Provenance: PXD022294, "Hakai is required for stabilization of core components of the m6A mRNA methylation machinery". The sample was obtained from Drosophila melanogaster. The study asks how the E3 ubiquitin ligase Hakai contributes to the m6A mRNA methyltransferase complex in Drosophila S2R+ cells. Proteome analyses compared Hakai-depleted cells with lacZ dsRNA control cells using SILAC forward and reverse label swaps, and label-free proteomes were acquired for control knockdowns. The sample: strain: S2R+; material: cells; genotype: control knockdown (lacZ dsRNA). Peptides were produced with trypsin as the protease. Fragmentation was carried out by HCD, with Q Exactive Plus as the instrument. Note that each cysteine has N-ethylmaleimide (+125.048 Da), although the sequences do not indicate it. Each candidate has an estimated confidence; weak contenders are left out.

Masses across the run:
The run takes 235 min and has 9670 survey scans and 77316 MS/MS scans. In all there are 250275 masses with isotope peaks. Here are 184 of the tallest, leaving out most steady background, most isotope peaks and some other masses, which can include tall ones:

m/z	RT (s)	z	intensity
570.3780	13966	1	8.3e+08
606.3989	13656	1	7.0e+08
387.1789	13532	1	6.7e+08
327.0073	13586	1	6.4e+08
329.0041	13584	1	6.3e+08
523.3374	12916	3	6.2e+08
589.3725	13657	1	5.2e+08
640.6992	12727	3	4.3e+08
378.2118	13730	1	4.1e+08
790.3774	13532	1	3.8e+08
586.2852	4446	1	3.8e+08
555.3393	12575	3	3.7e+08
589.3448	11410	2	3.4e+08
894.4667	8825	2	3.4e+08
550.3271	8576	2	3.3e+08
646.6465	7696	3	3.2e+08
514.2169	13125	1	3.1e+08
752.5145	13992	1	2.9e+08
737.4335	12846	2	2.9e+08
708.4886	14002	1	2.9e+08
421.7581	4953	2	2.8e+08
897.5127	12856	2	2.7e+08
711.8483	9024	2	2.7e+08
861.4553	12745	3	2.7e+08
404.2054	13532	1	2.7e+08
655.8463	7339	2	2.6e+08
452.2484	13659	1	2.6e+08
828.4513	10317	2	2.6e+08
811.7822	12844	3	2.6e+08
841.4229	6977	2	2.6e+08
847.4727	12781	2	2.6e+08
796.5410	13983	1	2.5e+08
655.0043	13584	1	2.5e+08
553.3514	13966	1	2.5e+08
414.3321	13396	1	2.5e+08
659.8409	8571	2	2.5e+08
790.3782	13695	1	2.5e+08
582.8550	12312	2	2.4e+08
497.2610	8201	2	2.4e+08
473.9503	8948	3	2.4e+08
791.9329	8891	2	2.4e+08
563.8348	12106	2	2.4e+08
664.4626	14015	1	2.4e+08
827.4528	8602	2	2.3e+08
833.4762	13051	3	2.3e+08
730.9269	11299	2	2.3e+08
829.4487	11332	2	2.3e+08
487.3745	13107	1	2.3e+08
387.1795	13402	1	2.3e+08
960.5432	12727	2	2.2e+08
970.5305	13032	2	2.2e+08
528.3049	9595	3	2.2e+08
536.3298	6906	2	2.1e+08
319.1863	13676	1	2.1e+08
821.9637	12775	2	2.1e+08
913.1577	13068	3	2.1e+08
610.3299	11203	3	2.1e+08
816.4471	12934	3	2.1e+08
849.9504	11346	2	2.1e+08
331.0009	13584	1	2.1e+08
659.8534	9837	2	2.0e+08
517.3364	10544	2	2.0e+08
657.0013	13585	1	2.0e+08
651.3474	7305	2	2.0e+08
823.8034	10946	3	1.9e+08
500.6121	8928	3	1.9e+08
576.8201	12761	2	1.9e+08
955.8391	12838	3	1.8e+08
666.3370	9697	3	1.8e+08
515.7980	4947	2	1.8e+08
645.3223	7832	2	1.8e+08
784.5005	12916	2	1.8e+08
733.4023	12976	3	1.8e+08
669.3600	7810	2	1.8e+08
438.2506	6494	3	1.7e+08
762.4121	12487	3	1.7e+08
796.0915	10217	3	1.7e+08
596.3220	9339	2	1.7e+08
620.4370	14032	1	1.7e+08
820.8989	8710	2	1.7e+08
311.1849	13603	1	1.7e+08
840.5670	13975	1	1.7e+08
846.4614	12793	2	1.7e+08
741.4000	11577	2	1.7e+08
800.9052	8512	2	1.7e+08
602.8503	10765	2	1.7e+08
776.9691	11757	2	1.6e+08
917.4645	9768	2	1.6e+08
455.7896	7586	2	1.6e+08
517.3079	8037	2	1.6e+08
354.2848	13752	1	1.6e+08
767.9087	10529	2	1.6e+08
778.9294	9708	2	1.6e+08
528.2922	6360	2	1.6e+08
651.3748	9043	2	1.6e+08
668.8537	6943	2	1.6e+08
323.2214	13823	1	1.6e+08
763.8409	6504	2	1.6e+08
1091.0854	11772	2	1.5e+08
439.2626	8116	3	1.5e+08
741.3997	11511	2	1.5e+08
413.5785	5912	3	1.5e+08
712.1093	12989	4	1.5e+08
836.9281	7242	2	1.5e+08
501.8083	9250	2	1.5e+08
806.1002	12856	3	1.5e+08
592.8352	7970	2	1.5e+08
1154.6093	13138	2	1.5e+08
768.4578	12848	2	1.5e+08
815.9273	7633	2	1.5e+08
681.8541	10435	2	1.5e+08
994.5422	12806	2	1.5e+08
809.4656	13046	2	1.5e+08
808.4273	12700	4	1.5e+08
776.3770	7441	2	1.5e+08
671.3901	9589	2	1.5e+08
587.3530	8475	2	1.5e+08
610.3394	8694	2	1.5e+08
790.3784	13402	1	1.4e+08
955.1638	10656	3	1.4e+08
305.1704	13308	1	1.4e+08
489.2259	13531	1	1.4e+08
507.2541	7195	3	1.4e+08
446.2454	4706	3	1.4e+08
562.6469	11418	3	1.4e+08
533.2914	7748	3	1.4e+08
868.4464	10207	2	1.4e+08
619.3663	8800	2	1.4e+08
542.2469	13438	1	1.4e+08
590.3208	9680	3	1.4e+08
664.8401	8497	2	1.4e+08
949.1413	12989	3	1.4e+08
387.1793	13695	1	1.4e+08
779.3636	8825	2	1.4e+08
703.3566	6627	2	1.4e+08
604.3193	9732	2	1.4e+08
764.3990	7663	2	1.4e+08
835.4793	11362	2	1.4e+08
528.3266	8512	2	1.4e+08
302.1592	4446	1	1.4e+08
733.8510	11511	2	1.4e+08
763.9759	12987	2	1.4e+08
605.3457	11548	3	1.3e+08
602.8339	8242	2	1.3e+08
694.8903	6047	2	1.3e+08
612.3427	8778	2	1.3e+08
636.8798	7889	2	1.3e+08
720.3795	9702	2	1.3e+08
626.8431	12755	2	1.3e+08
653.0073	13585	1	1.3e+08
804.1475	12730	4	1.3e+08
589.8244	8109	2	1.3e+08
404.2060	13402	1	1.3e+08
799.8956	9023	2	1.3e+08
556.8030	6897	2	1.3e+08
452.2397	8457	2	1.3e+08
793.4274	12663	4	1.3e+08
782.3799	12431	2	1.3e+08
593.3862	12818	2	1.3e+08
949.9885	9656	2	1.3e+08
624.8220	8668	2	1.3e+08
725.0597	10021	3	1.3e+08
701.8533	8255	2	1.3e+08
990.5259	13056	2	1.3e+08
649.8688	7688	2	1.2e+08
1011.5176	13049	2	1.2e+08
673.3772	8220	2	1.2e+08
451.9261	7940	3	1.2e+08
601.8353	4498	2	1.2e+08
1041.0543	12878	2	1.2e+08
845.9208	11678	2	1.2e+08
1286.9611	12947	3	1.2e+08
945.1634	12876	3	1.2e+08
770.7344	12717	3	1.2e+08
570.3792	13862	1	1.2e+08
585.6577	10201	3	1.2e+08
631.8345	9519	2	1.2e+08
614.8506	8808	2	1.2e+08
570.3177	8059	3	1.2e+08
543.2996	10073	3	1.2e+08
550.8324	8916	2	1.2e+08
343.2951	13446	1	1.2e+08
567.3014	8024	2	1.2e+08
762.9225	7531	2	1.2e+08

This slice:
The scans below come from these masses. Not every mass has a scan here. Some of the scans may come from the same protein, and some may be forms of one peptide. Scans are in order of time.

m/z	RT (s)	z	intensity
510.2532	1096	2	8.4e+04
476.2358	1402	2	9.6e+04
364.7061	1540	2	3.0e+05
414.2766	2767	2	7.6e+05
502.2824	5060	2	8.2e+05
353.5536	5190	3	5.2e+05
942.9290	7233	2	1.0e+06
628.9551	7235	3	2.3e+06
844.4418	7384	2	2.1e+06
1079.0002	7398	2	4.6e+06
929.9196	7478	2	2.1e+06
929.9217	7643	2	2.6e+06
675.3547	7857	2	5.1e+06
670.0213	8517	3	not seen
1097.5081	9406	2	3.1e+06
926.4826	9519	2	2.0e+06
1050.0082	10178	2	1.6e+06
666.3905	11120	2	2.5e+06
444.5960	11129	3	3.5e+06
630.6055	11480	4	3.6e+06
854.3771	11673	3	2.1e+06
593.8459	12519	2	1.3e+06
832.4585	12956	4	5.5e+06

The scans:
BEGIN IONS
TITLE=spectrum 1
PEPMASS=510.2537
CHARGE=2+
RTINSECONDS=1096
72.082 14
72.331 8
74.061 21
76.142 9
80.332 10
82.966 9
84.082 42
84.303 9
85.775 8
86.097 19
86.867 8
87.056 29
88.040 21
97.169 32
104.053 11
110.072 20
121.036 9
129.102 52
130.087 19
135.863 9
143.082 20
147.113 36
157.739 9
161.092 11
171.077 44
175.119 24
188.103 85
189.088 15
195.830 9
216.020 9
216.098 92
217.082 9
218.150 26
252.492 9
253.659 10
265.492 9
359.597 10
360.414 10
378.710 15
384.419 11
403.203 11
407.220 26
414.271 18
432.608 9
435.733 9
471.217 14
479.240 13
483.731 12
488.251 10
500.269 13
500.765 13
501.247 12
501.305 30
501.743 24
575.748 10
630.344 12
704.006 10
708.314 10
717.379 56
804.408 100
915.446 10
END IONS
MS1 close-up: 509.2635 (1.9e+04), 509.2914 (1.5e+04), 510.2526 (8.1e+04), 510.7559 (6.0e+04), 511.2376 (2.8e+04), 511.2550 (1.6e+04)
ID: NTSSESPVAK, probability 0.99
Interpreted peaks: 804.408 (y8), 216.098 (b2), 188.103 (a2), 717.379 (y7), 129.102 (y1-H2O), 171.077 (TS-H2O internal), 84.082 (immonium K-NH3), 147.113 (y1), 501.305 (y5), 87.056 (a1), 218.150 (y2), 501.743 (p-NH3++), 74.061 (immonium T), 130.087 (y1-NH3), 414.271 (y4), 189.088 (TS internal), 72.082 (immonium V), 501.247 (p-H2O++), 630.344 (y6), 161.092 (TS-CO internal), 217.082 (SE internal)

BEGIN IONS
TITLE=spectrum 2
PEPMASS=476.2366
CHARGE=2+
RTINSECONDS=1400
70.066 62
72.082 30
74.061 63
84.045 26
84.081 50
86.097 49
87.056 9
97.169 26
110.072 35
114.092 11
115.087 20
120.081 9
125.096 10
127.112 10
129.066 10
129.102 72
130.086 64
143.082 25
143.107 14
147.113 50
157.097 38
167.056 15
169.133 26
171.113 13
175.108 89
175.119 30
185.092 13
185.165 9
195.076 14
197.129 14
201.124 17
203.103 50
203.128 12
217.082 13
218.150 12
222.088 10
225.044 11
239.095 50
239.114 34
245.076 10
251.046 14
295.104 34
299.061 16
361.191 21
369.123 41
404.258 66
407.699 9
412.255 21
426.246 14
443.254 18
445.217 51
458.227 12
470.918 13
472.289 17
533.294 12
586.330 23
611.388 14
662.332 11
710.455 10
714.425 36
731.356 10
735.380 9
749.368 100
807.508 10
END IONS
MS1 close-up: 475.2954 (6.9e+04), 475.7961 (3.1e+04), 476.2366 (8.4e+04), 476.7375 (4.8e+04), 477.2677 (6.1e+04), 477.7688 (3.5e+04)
ID: TTSEDSLAK, probability 0.99
Interpreted peaks: 749.368 (y7), 175.108 (a2), 129.102 (y1-H2O), 130.086 (y1-NH3), 74.061 (a1), 203.103 (b2), 84.081 (immonium K-NH3), 147.113 (y1), 86.097 (immonium L/I), 84.045 (immonium E-H2O), 201.124 (y2-NH3), 185.092 (b2-H2O), 218.150 (y2), 533.294 (y5), 662.332 (y6), 731.356 (y7-H2O)
Apparently also in the isolation window: AAPVKAPPAK (2+, m/z 475.29): 143.082 (b2), 412.255 (y4), 611.388 (y6), 710.455 (y7), 807.508 (y8)

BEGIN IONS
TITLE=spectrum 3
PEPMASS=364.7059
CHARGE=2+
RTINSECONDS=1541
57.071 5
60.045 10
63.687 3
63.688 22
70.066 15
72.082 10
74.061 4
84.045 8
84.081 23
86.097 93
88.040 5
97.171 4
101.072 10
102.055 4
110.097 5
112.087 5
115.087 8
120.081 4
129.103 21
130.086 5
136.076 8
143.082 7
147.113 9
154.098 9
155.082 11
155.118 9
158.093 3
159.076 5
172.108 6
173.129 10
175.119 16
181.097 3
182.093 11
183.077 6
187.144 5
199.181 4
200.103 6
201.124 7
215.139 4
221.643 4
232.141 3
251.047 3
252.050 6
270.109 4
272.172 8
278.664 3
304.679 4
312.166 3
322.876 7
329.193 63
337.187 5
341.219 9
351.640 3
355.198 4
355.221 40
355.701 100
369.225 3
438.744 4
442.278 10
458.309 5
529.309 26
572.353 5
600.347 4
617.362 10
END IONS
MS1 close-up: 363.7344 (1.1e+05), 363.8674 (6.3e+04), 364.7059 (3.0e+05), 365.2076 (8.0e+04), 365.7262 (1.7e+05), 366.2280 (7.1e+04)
ID: QASLGPR, probability 0.99
Interpreted peaks: 355.701 (p-H2O++), 86.097 (immonium L/I), 329.193 (y3), 529.309 (y5), 175.119 (y1), 70.066 (immonium P), 155.082 (GP internal), 182.093 (b2-H2O), 173.129 (SL-CO internal), 60.045 (immonium S), 101.072 (a1), 442.278 (y4), 272.172 (y2), 84.045 (immonium Q-NH3), 201.124 (SL internal), 200.103 (b2), 183.077 (b2-NH3), 172.108 (a2), 112.087 (immonium R-NH3), 159.076 (AS internal), 600.347 (y6), 270.109 (b3-NH3), 355.198 (SLGP internal), 221.643 (y4++), 158.093 (y1-NH3), 312.166 (y3-NH3)

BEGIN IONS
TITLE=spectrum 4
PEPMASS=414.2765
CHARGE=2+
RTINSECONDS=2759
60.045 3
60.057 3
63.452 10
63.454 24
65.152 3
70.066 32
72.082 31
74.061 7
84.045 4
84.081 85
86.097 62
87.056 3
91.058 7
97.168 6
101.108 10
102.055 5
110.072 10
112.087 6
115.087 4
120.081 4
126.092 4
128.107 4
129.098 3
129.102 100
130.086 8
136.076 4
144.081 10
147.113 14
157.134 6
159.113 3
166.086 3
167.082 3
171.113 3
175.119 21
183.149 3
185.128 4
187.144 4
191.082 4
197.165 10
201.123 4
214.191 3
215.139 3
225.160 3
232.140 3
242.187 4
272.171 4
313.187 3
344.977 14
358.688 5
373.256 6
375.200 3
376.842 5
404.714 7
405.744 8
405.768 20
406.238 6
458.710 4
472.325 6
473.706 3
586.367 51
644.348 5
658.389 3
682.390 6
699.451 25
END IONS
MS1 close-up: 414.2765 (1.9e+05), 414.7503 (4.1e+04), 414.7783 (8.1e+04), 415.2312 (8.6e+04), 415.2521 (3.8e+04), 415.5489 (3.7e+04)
ID: KINVVVR, probability 0.99
Interpreted peaks: 84.081 (immonium K-NH3), 86.097 (immonium L/I), 586.367 (y5), 72.082 (immonium V), 699.451 (y6), 175.119 (y1), 405.768 (p-NH3++), 101.108 (a1), 373.256 (y3), 112.087 (immonium R-NH3), 472.325 (y4), 242.187 (b2), 87.056 (immonium N), 214.191 (a2), 313.187 (NVV internal), 225.160 (b2-NH3)

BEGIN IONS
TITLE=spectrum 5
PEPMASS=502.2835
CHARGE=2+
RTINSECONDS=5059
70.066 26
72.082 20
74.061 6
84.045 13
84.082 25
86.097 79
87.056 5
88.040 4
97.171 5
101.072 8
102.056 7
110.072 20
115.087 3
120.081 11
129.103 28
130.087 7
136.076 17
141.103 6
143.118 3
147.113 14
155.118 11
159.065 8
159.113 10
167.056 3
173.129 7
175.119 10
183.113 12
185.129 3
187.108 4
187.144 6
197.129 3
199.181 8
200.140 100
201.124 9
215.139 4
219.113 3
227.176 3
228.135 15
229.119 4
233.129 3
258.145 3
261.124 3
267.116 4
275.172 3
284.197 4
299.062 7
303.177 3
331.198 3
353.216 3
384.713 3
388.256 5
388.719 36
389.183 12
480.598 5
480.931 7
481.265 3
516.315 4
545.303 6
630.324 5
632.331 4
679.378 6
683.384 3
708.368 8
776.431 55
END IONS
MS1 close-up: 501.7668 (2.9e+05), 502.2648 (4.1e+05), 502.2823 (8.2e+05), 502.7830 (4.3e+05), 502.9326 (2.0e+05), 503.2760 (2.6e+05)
ID: NIPYQLQK, probability 0.99
Interpreted peaks: 200.140 (a2), 86.097 (immonium L/I), 776.431 (y6), 388.719 (y6++), 129.103 (y1-H2O), 70.066 (immonium P), 84.082 (immonium K-NH3), 136.076 (immonium Y), 228.135 (b2), 147.113 (y1), 84.045 (immonium Q-NH3), 389.183 (PYQ internal), 101.072 (immonium Q), 130.087 (y1-NH3), 679.378 (y5), 388.256 (y3), 630.324 (PYQLQ internal), 87.056 (a1), 516.315 (y4), 233.129 (PY-CO internal), 261.124 (PY internal), 258.145 (y2-NH3), 275.172 (y2)

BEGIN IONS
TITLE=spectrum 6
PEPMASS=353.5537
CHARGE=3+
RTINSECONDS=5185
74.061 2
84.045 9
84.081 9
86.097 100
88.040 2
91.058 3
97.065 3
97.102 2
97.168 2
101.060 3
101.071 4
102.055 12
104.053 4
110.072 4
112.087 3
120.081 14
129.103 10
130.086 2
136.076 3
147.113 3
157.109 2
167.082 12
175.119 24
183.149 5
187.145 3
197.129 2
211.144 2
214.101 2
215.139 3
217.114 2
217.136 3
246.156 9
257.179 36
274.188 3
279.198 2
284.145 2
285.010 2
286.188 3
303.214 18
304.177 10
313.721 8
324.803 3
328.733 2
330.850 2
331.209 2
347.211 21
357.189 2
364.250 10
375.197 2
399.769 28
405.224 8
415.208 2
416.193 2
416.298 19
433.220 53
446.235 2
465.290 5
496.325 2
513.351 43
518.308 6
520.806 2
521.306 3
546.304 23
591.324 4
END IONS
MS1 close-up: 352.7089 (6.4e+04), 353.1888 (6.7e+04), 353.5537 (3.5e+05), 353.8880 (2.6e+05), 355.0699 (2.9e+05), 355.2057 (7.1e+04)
ID: RFELPIKR, probability 0.99
Interpreted peaks: 86.097 (immonium L/I), 433.220 (b3), 513.351 (y4), 257.179 (y4++), 175.119 (y1), 546.304 (b4), 416.298 (y3), 303.214 (y2), 120.081 (immonium F), 102.055 (immonium E), 304.177 (b2), 84.045 (immonium E-H2O), 84.081 (immonium K-NH3), 313.721 (y5++), 405.224 (a3), 518.308 (a4), 183.149 (LP-CO internal), 112.087 (immonium R-NH3), 286.188 (y2-NH3), 211.144 (LP internal), 415.208 (b3-H2O), 217.114 (b3++), 157.109 (y1-H2O), 416.193 (b3-NH3), 496.325 (y4-NH3)

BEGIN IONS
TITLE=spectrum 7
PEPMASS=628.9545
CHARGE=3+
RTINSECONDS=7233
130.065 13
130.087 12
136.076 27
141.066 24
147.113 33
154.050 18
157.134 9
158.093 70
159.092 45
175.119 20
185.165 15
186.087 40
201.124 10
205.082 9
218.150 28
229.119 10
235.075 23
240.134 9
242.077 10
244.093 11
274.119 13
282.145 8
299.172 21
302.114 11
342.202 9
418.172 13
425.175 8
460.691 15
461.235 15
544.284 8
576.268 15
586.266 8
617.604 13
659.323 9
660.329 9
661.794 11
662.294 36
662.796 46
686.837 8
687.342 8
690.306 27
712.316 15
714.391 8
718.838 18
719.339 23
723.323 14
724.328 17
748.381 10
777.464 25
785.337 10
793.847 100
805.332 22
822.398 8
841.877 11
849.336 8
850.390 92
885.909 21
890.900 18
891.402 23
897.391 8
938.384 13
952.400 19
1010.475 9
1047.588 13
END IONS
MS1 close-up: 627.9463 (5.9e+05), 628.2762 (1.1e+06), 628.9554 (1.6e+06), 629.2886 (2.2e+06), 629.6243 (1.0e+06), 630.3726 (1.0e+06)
ID: NALYRWEFDNDNEAK, probability 0.99
Interpreted peaks: 793.847 (y12++), 850.390 (y13++), 158.093 (a2), 159.092 (immonium W), 186.087 (b2), 147.113 (y1), 218.150 (y2), 136.076 (immonium Y), 690.306 (y6), 805.332 (y7), 299.172 (b3), 885.909 (y14++), 952.400 (y8), 576.268 (y5), 712.316 (y11++), 461.235 (y4), 130.087 (y1-NH3), 244.093 (NE internal), 841.877 (y13-NH3++), 201.124 (y2-NH3), 785.337 (y12-NH3++), 282.145 (b3-NH3)

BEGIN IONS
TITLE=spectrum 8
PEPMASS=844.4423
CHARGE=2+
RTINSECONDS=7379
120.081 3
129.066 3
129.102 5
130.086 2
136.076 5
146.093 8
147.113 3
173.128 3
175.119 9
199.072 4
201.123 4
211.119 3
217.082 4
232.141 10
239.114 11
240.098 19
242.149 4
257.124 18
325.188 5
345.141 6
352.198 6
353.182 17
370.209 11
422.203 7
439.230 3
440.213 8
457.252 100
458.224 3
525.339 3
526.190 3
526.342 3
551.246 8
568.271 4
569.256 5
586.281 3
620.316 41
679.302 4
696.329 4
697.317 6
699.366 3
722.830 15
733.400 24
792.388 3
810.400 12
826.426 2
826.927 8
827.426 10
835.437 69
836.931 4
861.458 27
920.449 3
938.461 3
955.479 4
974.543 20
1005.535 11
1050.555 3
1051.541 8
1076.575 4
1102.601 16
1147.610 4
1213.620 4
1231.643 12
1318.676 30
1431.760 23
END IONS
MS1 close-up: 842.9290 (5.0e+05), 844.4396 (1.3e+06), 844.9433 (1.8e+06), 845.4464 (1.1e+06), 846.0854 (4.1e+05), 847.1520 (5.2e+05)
ID: QQLSEQLQLYPQGR, probability 0.99
Interpreted peaks: 457.252 (y4), 835.437 (p-H2O++), 620.316 (y5), 1318.676 (y11), 861.458 (y7), 733.400 (y6), 1431.760 (y12), 974.543 (y8), 240.098 (b2-NH3), 257.124 (b2), 353.182 (b3-NH3), 1102.601 (y9), 1231.643 (b10), 810.400 (b7-NH3), 370.209 (b3), 239.114 (b2-H2O), 827.426 (b7), 232.141 (y2), 175.119 (y1), 440.213 (b4-NH3), 1051.541 (b9-NH3), 352.198 (b3-H2O), 697.317 (b6-NH3), 345.141 (SEQ internal), 569.256 (b5-NH3), 136.076 (immonium Y), 199.072 (SE-H2O internal), 568.271 (b5-H2O), 1213.620 (b10-H2O), 696.329 (b6-H2O), 217.082 (SE internal), 955.479 (b8), 201.123 (LS internal), 242.149 (QL internal), 458.224 (QLSE internal), 586.281 (b5), 1050.555 (b9-H2O), 439.230 (b4-H2O), 173.128 (LS-CO internal), 938.461 (b8-NH3)

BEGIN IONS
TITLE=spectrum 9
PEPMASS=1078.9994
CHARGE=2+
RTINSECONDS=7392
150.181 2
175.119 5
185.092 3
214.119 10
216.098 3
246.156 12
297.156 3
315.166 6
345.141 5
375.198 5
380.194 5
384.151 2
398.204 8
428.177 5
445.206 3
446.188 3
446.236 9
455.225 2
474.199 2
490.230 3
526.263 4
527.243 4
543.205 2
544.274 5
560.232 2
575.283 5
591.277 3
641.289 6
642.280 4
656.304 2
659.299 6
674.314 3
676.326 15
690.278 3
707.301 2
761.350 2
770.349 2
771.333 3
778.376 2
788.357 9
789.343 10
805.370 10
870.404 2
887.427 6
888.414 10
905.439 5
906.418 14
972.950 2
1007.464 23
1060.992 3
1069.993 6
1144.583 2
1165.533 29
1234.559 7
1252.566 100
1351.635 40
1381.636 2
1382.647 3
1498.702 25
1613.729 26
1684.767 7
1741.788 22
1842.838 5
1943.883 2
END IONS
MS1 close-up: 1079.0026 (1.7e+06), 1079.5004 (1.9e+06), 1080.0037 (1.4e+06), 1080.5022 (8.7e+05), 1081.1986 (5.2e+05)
ID: VNTTGADFVSSATTETEAEAR, probability 0.99
Interpreted peaks: 1252.566 (y12), 1351.635 (y13), 1165.533 (y11), 1613.729 (y15), 1498.702 (y14), 1007.464 (y9), 1741.788 (y17), 676.326 (y6), 906.418 (y8), 246.156 (y2), 888.414 (b9-NH3), 214.119 (b2), 789.343 (b8-NH3), 805.370 (y7), 788.357 (b8-H2O), 446.236 (y4), 398.204 (b4-H2O), 1684.767 (y16), 1234.559 (b13-NH3), 659.299 (b7), 887.427 (b9-H2O), 1069.993 (p-H2O++), 315.166 (b3), 641.289 (b7-H2O), 1842.838 (y18), 905.439 (b9), 575.283 (y5), 175.119 (y1), 544.274 (b6), 345.141 (TGAD internal), 375.198 (y3), 526.263 (b6-H2O), 527.243 (b6-NH3), 297.156 (b3-H2O), 216.098 (NT internal), 455.225 (b5-H2O), 1943.883 (y19)

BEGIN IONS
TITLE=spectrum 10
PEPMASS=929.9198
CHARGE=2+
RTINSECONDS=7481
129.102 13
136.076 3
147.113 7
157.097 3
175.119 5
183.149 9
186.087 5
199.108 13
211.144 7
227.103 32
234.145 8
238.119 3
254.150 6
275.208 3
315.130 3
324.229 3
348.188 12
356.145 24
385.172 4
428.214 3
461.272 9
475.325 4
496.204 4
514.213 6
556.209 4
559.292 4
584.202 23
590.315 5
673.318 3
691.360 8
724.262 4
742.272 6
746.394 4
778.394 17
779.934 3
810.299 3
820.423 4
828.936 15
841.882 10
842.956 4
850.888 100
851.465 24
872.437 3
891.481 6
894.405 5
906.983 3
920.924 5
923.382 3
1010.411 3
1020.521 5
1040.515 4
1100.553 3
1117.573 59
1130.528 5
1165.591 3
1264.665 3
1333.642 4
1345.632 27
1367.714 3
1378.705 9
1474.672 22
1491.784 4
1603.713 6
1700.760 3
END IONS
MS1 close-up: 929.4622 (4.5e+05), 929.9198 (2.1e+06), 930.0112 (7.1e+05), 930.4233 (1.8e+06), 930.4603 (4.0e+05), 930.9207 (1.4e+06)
ID: ASPEECPELSTEINSK, probability 0.99
Interpreted peaks: 850.888 (y14++), 1117.573 (y10), 227.103 (PE internal), 1345.632 (y11), 356.145 (PEE internal), 584.202 (PEEC internal), 1474.672 (y12), 778.394 (y7), 199.108 (PE-CO internal), 129.102 (y1-H2O), 348.188 (y3), 841.882 (y14-H2O++), 461.272 (y4), 234.145 (y2), 691.360 (y6), 147.113 (y1), 891.481 (y8), 1603.713 (y13), 742.272 (b6), 514.213 (b5), 920.924 (p-H2O++), 894.405 (y15++), 1020.521 (y9), 590.315 (y5), 724.262 (b6-H2O), 559.292 (y10++), 496.204 (b5-H2O), 385.172 (b4), 1700.760 (y14), 238.119 (b3-H2O), 810.299 (PEECPE internal), 1100.553 (y10-NH3), 673.318 (y11++)

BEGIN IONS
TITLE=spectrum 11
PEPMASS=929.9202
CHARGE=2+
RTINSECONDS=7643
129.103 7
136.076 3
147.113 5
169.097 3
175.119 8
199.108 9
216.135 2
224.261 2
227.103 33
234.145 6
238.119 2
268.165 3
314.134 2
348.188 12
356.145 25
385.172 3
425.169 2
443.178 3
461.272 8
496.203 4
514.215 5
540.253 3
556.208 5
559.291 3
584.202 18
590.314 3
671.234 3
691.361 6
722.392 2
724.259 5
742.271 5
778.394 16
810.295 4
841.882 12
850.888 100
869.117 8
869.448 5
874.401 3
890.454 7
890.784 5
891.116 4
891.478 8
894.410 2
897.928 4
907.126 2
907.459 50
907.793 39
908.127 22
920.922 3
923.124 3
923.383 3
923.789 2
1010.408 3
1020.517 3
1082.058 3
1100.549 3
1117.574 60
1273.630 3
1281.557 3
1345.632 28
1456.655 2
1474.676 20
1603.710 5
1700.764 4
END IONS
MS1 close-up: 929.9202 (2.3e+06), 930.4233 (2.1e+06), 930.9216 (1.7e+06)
The same precursor as scan 10, but 3 min later. Recurring here: scan 10's y10, y10++, y11, y12, y13, y14, y14++ and y15++.
ID: ASPEECPELSTEINSK, probability 0.99
Interpreted peaks: 850.888 (y14++), 1117.574 (y10), 227.103 (PE internal), 1345.632 (y11), 356.145 (PEE internal), 1474.676 (y12), 584.202 (PEEC internal), 778.394 (y7), 348.188 (y3), 841.882 (y14-H2O++), 199.108 (PE-CO internal), 891.478 (y8), 461.272 (y4), 129.103 (y1-H2O), 691.361 (y6), 234.145 (y2), 1603.710 (y13), 742.271 (b6), 147.113 (y1), 514.215 (b5), 724.259 (b6-H2O), 810.295 (PEECPE internal), 1700.764 (y14), 496.203 (b5-H2O), 559.291 (y10++), 590.314 (y5), 920.922 (p-H2O++), 1100.549 (y10-NH3), 1020.517 (y9), 385.172 (b4), 443.178 (SPEE internal), 894.410 (y15++), 1456.655 (y12-H2O), 216.135 (y2-H2O), 314.134 (SPE internal), 238.119 (b3-H2O)

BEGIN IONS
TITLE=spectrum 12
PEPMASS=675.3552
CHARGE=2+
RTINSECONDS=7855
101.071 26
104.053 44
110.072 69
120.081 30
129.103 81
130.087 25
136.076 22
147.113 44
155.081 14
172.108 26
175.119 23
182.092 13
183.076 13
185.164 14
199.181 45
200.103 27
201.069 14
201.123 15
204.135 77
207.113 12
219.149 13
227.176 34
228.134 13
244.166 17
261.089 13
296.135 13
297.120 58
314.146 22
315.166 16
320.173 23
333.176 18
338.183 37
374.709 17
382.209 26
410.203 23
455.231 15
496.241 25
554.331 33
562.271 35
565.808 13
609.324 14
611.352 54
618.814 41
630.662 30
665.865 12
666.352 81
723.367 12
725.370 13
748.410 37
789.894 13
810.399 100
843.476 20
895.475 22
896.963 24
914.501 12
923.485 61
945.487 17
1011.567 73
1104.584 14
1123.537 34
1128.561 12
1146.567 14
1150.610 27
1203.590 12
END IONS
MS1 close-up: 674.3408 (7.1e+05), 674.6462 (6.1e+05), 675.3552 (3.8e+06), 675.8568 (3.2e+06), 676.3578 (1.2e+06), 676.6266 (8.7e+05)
ID: QANLISNLYEGK, probability 0.99
Interpreted peaks: 810.399 (y7), 129.103 (y1-H2O), 666.352 (p-H2O++), 204.135 (y2), 923.485 (y8), 297.120 (b3-NH3), 199.181 (LI-CO internal), 147.113 (y1), 227.176 (LI internal), 200.103 (b2), 1150.610 (y10), 172.108 (a2), 101.071 (a1), 496.241 (y4), 130.087 (y1-NH3), 410.203 (b4-NH3), 314.146 (b3), 136.076 (immonium Y), 333.176 (y3), 315.166 (y3-H2O), 201.123 (IS internal), 609.324 (y5), 183.076 (b2-NH3), 228.134 (NL internal), 182.092 (b2-H2O), 296.135 (b3-H2O), 723.367 (y6), 1128.561 (b10-H2O), 1203.590 (b11)

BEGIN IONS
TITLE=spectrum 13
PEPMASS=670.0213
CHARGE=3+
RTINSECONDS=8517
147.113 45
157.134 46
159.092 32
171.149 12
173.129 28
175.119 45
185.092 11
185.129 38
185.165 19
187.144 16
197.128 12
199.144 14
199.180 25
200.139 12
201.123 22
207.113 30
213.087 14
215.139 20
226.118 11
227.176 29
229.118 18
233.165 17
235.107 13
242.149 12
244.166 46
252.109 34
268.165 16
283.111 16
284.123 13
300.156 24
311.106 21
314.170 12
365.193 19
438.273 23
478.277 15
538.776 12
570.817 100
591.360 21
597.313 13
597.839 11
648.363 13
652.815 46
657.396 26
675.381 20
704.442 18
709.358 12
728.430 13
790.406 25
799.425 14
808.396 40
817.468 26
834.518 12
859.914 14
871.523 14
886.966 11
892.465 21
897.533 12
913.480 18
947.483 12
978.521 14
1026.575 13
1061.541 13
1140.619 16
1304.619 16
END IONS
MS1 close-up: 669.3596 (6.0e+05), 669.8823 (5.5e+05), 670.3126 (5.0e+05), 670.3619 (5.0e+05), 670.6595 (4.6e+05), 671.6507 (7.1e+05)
ID: NHLILLPSGSWDGDVTKR, probability 0.80
Interpreted peaks: 652.815 (y12++), 175.119 (y1), 252.109 (b2), 159.092 (immonium W), 790.406 (y7), 591.360 (b5), 675.381 (y6), 365.193 (b3), 704.442 (b6), 1304.619 (y12), 478.277 (b4), 709.358 (y13++)

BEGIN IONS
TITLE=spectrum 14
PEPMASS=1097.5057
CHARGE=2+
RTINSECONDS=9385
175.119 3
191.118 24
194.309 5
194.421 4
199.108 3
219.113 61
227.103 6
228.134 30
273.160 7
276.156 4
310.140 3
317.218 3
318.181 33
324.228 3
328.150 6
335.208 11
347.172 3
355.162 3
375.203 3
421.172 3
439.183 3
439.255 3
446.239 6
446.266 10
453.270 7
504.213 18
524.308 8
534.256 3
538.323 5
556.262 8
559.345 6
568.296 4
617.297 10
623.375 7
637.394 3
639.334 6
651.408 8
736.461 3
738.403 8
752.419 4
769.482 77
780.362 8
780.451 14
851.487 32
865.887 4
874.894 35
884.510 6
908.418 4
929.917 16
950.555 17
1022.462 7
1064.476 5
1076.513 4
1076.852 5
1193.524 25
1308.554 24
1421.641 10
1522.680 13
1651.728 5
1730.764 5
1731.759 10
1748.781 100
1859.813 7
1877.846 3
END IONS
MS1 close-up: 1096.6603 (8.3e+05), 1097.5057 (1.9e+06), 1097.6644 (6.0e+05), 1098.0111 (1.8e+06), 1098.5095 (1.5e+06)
ID: AFVQPETLDGNNQYLCEK, probability 0.99
Interpreted peaks: 1748.781 (y14), 219.113 (b2), 874.894 (y14++), 318.181 (b3), 228.134 (VQ internal), 1193.524 (y9), 1308.554 (y10), 191.118 (a2), 504.213 (y3), 929.917 (y15-H2O++), 1522.680 (y12), 617.297 (y4), 1421.641 (y11), 1731.759 (y14-NH3), 780.362 (y5), 556.262 (PETLD internal), 1859.813 (y15-NH3), 1022.462 (y7), 446.239 (b4), 328.150 (PET internal), 227.103 (PE internal), 1651.728 (y13), 1730.764 (y14-H2O), 865.887 (y14-H2O++), 276.156 (y2), 908.418 (y6), 375.203 (FVQ internal), 199.108 (PE-CO internal), 310.140 (PET-H2O internal), 355.162 (QPE internal)

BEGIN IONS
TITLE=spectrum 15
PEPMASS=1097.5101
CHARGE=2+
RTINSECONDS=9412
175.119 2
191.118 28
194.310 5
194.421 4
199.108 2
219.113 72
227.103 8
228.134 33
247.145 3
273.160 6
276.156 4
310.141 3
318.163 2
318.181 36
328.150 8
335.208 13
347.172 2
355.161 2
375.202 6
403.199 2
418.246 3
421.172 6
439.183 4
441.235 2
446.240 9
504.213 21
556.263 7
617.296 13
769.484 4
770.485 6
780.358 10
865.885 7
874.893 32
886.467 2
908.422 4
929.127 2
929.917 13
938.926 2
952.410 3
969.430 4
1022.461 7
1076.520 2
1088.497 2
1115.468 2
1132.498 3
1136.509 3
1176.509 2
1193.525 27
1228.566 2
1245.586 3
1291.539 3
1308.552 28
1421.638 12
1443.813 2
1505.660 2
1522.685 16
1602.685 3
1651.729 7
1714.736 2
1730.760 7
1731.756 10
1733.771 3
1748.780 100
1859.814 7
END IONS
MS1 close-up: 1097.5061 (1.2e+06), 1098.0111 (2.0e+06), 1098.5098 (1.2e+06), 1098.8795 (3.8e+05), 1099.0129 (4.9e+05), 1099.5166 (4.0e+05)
Same precursor as scan 14 and at about the same time. Recurring here: scan 14's y7, y9, y10, y11, y12, y13, y14 and y14++.
ID: AFVQPETLDGNNQYLCEK, probability 0.99
Interpreted peaks: 1748.780 (y14), 219.113 (b2), 318.181 (b3), 228.134 (VQ internal), 874.893 (y14++), 1308.552 (y10), 191.118 (a2), 1193.525 (y9), 504.213 (y3), 1522.685 (y12), 929.917 (y15-H2O++), 617.296 (y4), 1421.638 (y11), 1731.756 (y14-NH3), 780.358 (y5), 446.240 (b4), 328.150 (PET internal), 227.103 (PE internal), 865.885 (y14-H2O++), 556.263 (PETLD internal), 1859.814 (y15-NH3), 1022.461 (y7), 1651.729 (y13), 1730.760 (y14-H2O), 375.202 (FVQ internal), 908.422 (y6), 276.156 (y2), 310.141 (PET-H2O internal), 1136.509 (y8), 418.246 (a4), 247.145 (FV internal), 199.108 (PE-CO internal), 355.161 (QPE internal), 441.235 (PETL internal), 1176.509 (y9-NH3), 1088.497 (p-H2O++), 886.467 (b8), 1505.660 (y12-NH3), 938.926 (y15++)

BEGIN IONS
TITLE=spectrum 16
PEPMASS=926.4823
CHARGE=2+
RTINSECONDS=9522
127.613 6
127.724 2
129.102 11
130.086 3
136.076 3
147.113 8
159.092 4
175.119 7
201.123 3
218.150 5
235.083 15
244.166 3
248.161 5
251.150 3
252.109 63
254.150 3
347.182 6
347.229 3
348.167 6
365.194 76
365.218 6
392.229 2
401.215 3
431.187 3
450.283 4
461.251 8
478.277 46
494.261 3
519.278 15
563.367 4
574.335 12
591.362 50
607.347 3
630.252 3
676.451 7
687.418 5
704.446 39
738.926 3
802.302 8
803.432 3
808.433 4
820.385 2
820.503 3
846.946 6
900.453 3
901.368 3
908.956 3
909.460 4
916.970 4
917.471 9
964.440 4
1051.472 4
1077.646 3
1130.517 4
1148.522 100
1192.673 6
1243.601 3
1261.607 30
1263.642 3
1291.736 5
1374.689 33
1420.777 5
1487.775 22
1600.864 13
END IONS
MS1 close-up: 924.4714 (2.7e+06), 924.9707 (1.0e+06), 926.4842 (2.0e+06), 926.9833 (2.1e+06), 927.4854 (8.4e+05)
ID: NHLILLPSGSWDGDVTK, probability 0.99
Interpreted peaks: 1148.522 (y11), 365.194 (b3), 252.109 (b2), 591.362 (b5), 478.277 (b4), 704.446 (b6), 1374.689 (y13), 1261.607 (y12), 1487.775 (y14), 519.278 (y5), 235.083 (b2-NH3), 1600.864 (y15), 574.335 (b5-NH3), 129.102 (y1-H2O), 917.471 (p-H2O++), 147.113 (y1), 461.251 (b4-NH3), 676.451 (a6), 348.167 (b3-NH3), 347.182 (b3-H2O), 687.418 (b6-NH3), 248.161 (y2), 450.283 (a4), 563.367 (a5), 1130.517 (y11-H2O), 964.440 (y9), 159.092 (immonium W), 1051.472 (y10), 130.086 (y1-NH3), 1243.601 (y12-H2O), 347.229 (y3), 251.150 (HL internal), 630.252 (PSGSWD internal), 201.123 (VT internal), 820.385 (y7)

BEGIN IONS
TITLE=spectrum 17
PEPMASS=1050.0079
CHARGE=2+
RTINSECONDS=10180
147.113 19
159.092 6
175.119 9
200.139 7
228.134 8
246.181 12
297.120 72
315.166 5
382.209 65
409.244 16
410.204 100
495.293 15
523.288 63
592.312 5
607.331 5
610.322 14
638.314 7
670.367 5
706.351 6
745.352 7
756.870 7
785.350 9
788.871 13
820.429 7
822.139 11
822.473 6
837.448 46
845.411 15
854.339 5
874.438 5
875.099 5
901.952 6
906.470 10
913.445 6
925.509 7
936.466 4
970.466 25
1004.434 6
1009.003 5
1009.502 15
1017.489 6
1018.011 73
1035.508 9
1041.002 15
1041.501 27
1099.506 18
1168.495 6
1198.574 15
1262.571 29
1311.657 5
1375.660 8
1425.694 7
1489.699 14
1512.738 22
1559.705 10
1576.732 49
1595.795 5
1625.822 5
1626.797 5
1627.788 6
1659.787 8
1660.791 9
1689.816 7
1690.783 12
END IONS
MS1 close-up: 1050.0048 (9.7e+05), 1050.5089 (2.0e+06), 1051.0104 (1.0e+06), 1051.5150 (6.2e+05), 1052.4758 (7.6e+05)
ID: [Gln->pyro-Glu]-QANLISNLYEGKM[Oxidation]NDYVK, probability 0.99
Interpreted peaks: 410.204 (b4), 1018.011 (p-CH4SO++), 297.120 (b3), 382.209 (a4), 523.288 (b5), 1576.732 (y13), 837.448 (b8), 1262.571 (y10), 1041.501 (p-NH3++), 970.466 (y8), 1512.738 (y13-CH4SO), 147.113 (y1), 1099.506 (y9), 409.244 (y3), 1041.002 (p-H2O++), 845.411 (y14++), 1198.574 (y10-CH4SO), 495.293 (a5), 610.322 (b6), 1489.699 (y12), 788.871 (y13++), 1690.783 (b15), 246.181 (y2), 906.470 (y8-CH4SO), 1559.705 (y13-NH3), 785.350 (y6), 1035.508 (y9-CH4SO), 1375.660 (y11), 228.134 (NL internal), 200.139 (NL-CO internal), 1425.694 (y12-CH4SO), 1689.816 (y14), 745.352 (y12++), 638.314 (y5), 756.870 (y13-CH4SO++), 913.445 (y7), 901.952 (y15++), 706.351 (b7-H2O), 1625.822 (y14-CH4SO), 592.312 (b6-H2O), 315.166 (ISN internal), 1311.657 (y11-CH4SO)

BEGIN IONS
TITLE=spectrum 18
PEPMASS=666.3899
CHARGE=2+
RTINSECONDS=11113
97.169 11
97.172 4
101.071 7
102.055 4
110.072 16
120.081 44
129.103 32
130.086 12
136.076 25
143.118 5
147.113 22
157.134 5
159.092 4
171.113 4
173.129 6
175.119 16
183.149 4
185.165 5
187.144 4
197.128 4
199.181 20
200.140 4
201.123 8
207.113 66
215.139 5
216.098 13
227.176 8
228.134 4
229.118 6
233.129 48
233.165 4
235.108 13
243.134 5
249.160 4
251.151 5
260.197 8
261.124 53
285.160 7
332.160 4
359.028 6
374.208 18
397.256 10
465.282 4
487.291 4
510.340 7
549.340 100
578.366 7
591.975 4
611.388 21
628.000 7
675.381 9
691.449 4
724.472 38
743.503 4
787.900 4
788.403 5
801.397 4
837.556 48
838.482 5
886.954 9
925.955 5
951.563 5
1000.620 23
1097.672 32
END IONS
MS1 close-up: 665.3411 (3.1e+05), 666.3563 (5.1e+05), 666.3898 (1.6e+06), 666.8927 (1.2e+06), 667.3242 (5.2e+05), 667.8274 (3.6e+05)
ID: SFPYILTLHLK, probability 0.99
Interpreted peaks: 549.340 (y9++), 207.113 (a2), 261.124 (PY internal), 233.129 (PY-CO internal), 837.556 (y7), 120.081 (immonium F), 724.472 (y6), 129.103 (y1-H2O), 1097.672 (y9), 136.076 (immonium Y), 1000.620 (y8), 147.113 (y1), 611.388 (y5), 199.181 (IL-CO internal), 374.208 (PYI internal), 110.072 (immonium H), 235.108 (b2), 130.086 (y1-NH3), 397.256 (y3), 260.197 (y2), 227.176 (IL internal), 510.340 (y4), 215.139 (LT internal), 251.151 (LH internal), 332.160 (b3), 487.291 (PYIL internal), 465.282 (LTLH internal), 197.128 (LT-H2O internal), 187.144 (LT-CO internal)

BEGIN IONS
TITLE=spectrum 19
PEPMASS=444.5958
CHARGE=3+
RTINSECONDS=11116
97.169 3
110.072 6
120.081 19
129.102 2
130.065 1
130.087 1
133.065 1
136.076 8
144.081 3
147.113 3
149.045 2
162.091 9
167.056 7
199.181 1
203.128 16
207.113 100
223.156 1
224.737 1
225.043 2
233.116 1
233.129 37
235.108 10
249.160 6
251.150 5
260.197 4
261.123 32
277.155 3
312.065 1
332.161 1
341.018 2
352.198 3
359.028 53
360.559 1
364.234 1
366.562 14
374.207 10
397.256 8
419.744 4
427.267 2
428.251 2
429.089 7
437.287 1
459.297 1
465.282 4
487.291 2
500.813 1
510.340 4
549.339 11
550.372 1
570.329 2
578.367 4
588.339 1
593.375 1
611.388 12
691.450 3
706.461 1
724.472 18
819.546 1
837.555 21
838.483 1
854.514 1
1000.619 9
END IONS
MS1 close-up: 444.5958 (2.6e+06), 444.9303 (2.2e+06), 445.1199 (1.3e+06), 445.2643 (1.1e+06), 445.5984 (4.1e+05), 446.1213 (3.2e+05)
Same neutral mass as scan 18, in a different charge state and at about the same time. The peaks in common include that scan's y2, y3, y4, y5, y6, y7, y8 and y9++.
ID: SFPYILTLHLK, probability 0.99
Interpreted peaks: 207.113 (a2), 233.129 (PY-CO internal), 261.123 (PY internal), 837.555 (y7), 120.081 (immonium F), 724.472 (y6), 366.562 (y9+++), 611.388 (y5), 549.339 (y9++), 235.108 (b2), 374.207 (PYI internal), 1000.619 (y8), 397.256 (y3), 136.076 (immonium Y), 110.072 (immonium H), 249.160 (YI-CO internal), 251.150 (LH internal), 465.282 (LTLH internal), 260.197 (y2), 510.340 (y4), 352.198 (TLH internal), 277.155 (YI internal), 147.113 (y1), 487.291 (PYIL internal), 129.102 (y1-H2O), 130.087 (y1-NH3), 819.546 (y7-H2O), 588.339 (PYILT internal), 706.461 (y6-H2O), 223.156 (LH-CO internal), 364.234 (LHL internal), 593.375 (y5-H2O), 500.813 (y8++), 332.161 (b3)

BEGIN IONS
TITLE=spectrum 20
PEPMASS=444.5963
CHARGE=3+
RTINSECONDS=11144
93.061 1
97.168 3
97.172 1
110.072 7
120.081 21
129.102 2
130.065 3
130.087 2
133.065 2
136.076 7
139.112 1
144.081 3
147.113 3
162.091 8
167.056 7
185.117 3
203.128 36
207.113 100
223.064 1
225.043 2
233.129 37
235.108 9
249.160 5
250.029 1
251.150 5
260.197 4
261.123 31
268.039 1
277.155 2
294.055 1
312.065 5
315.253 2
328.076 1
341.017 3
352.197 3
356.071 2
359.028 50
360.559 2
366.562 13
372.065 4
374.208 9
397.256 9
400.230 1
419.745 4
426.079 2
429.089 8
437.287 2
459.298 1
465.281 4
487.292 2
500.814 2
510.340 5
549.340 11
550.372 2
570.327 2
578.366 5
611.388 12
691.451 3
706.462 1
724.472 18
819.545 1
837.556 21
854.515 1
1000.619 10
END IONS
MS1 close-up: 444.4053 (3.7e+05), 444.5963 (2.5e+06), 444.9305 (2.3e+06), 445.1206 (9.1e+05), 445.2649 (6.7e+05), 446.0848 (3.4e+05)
Same precursor as scan 19 and at about the same time. Shared peaks include that scan's y4, y5, y6, y7, y8, y8++, y9++ and y9+++.
ID: SFPYILTLHLK, probability 0.99
Interpreted peaks: 207.113 (a2), 233.129 (PY-CO internal), 261.123 (PY internal), 120.081 (immonium F), 837.556 (y7), 724.472 (y6), 366.562 (y9+++), 611.388 (y5), 549.340 (y9++), 1000.619 (y8), 374.208 (PYI internal), 397.256 (y3), 235.108 (b2), 110.072 (immonium H), 136.076 (immonium Y), 249.160 (YI-CO internal), 251.150 (LH internal), 510.340 (y4), 260.197 (y2), 465.281 (LTLH internal), 147.113 (y1), 352.197 (TLH internal), 129.102 (y1-H2O), 500.814 (y8++), 130.087 (y1-NH3), 277.155 (YI internal), 487.292 (PYIL internal), 706.462 (y6-H2O), 819.545 (y7-H2O)

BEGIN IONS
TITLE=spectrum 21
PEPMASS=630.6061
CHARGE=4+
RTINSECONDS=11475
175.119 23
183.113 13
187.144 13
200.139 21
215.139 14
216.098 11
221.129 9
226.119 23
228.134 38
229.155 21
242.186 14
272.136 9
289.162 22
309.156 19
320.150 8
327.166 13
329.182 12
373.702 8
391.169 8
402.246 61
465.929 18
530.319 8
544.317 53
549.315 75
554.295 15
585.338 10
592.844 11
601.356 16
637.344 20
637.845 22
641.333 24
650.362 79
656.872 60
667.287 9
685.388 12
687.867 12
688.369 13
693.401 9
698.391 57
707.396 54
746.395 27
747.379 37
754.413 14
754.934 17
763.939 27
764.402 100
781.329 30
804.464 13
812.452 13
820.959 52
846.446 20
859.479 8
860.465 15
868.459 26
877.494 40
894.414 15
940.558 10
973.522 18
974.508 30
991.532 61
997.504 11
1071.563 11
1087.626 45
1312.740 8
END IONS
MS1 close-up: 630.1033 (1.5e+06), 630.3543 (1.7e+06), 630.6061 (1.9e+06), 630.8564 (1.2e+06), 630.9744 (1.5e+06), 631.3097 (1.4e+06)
ID: IKLNDRVTFPQTLNLNTFINR via the M+2 peak, probability 0.99
Interpreted peaks: 764.402 (y6), 650.362 (y5), 549.315 (y4), 991.532 (y8), 402.246 (y3), 656.872 (b11++), 698.391 (b12-H2O++), 707.396 (b12++), 544.317 (b9++), 820.959 (b14++), 1087.626 (b9), 877.494 (y7), 228.134 (LN internal), 747.379 (y6-NH3), 974.508 (y8-NH3), 763.939 (b13++), 746.395 (y6-H2O), 226.119 (PQ internal), 175.119 (y1), 289.162 (y2), 200.139 (LN-CO internal), 309.156 (PQT-H2O internal), 973.522 (y8-H2O), 754.934 (b13-H2O++), 554.295 (PQTLN internal), 860.465 (y7-NH3), 242.186 (b2), 215.139 (TL internal), 187.144 (TL-CO internal), 812.452 (b14-NH3++), 327.166 (PQT internal), 329.182 (TLN internal), 216.098 (NT internal), 592.844 (b10++), 940.558 (b8), 585.338 (b15+++), 272.136 (y2-NH3), 859.479 (y7-H2O), 373.702 (y6-H2O++), 1312.740 (b11)

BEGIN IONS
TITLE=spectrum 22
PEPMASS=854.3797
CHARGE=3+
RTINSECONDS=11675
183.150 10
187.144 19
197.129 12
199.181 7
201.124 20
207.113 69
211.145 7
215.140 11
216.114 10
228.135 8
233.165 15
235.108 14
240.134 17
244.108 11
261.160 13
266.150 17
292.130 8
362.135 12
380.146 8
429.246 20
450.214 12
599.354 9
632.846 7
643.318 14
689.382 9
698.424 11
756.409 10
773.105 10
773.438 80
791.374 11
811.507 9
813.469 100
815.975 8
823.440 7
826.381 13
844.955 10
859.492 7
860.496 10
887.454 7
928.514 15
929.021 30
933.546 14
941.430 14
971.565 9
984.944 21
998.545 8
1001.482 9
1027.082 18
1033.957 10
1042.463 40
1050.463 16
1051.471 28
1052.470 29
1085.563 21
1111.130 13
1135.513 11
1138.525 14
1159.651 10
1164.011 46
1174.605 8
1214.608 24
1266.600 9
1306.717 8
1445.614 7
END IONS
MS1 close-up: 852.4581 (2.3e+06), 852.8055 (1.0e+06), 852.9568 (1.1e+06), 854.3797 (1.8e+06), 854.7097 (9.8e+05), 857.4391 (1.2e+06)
ID: SFGWDSTEAWQQHDIQELCR, probability 0.90
Interpreted peaks: 207.113 (a2), 1164.011 (y18++), 1042.463 (y16++), 984.944 (y15++), 941.430 (y14++), 235.108 (b2), 1138.525 (y8), 826.381 (y12++), 1135.513 (y17++), 1033.957 (y16-NH3++), 1001.482 (y7), 1266.600 (y9), 292.130 (b3)

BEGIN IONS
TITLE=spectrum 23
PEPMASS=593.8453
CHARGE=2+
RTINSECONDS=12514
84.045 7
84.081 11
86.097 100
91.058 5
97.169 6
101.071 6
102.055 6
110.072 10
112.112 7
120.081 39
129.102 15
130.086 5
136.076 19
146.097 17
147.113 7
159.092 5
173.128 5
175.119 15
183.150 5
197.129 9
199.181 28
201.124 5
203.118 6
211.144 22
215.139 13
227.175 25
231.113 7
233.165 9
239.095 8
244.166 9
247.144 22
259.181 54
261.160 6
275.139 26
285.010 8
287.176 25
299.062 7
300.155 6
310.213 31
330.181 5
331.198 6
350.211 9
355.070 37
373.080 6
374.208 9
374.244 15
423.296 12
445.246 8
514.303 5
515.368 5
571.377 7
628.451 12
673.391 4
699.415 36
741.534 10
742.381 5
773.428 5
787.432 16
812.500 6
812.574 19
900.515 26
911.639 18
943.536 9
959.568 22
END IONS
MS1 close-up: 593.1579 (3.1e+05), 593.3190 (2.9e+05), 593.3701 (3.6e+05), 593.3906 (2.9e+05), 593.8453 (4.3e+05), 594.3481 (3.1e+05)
ID: [Delta:H(2)C(2)]-LFLNLQTSPK, probability 0.65
Interpreted peaks: 86.097 (immonium L/I), 259.181 (a2), 120.081 (immonium F), 900.515 (y8), 287.176 (b2), 787.432 (y7), 129.102 (y1-H2O), 84.081 (immonium K-NH3), 244.166 (y2), 84.045 (immonium Q-NH3), 112.112 (a1), 147.113 (y1), 101.071 (immonium Q), 331.198 (y3), 514.303 (b4), 130.086 (y1-NH3), 673.391 (y6)

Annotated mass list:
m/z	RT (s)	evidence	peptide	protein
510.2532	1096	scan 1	NTSSESPVAK	Usp47
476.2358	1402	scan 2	TTSEDSLAK	Usp47
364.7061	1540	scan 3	QASLGPR	Usp47
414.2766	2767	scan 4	KINVVVR	Usp47
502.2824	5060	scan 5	NIPYQLQK	Usp47
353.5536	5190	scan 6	RFELPIKR	Usp47
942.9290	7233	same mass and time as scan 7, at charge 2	NALYRWEFDNDNEAK	Usp47
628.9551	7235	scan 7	NALYRWEFDNDNEAK	Usp47
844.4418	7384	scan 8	QQLSEQLQLYPQGR	Usp47
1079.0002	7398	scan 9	VNTTGADFVSSATTETEAEAR	Usp47
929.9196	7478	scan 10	ASPEECPELSTEINSK	Usp47
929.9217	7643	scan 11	ASPEECPELSTEINSK	Usp47
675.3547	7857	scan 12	QANLISNLYEGK	Usp47
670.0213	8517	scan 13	NHLILLPSGSWDGDVTKR (uncertain)	Usp47, if the peptide is right
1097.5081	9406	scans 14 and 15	AFVQPETLDGNNQYLCEK	Usp47
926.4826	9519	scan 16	NHLILLPSGSWDGDVTK	Usp47
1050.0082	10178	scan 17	[Gln->pyro-Glu]-QANLISNLYEGKM[Oxidation]NDYVK	Usp47
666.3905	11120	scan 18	SFPYILTLHLK	Usp47
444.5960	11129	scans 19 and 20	SFPYILTLHLK	Usp47
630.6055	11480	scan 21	IKLNDRVTFPQTLNLNTFINR via the M+2 peak	Usp47
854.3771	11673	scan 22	SFGWDSTEAWQQHDIQELCR	Usp47
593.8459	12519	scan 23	[Delta:H(2)C(2)]-LFLNLQTSPK (uncertain)	Usp47, if the peptide is right
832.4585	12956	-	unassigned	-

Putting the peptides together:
- Scans 1, 2, 3, 4, 5, 6, 7, 8, 9, 10, 11, 12, 14, 15, 16, 17, 18, 19, 20, 21 and 22: 17 peptides of Ubiquitin carboxyl-terminal hydrolase 47 (Usp47, Q24574). These scans cover residues 24-30, 86-110, 157-165, 198-223, 260-273, 366-393, 422-444, 465-484, 499-516, 555-572, 587-597 and 609-629 of its 1556 residues. Scans 13 and 23 may belong here too.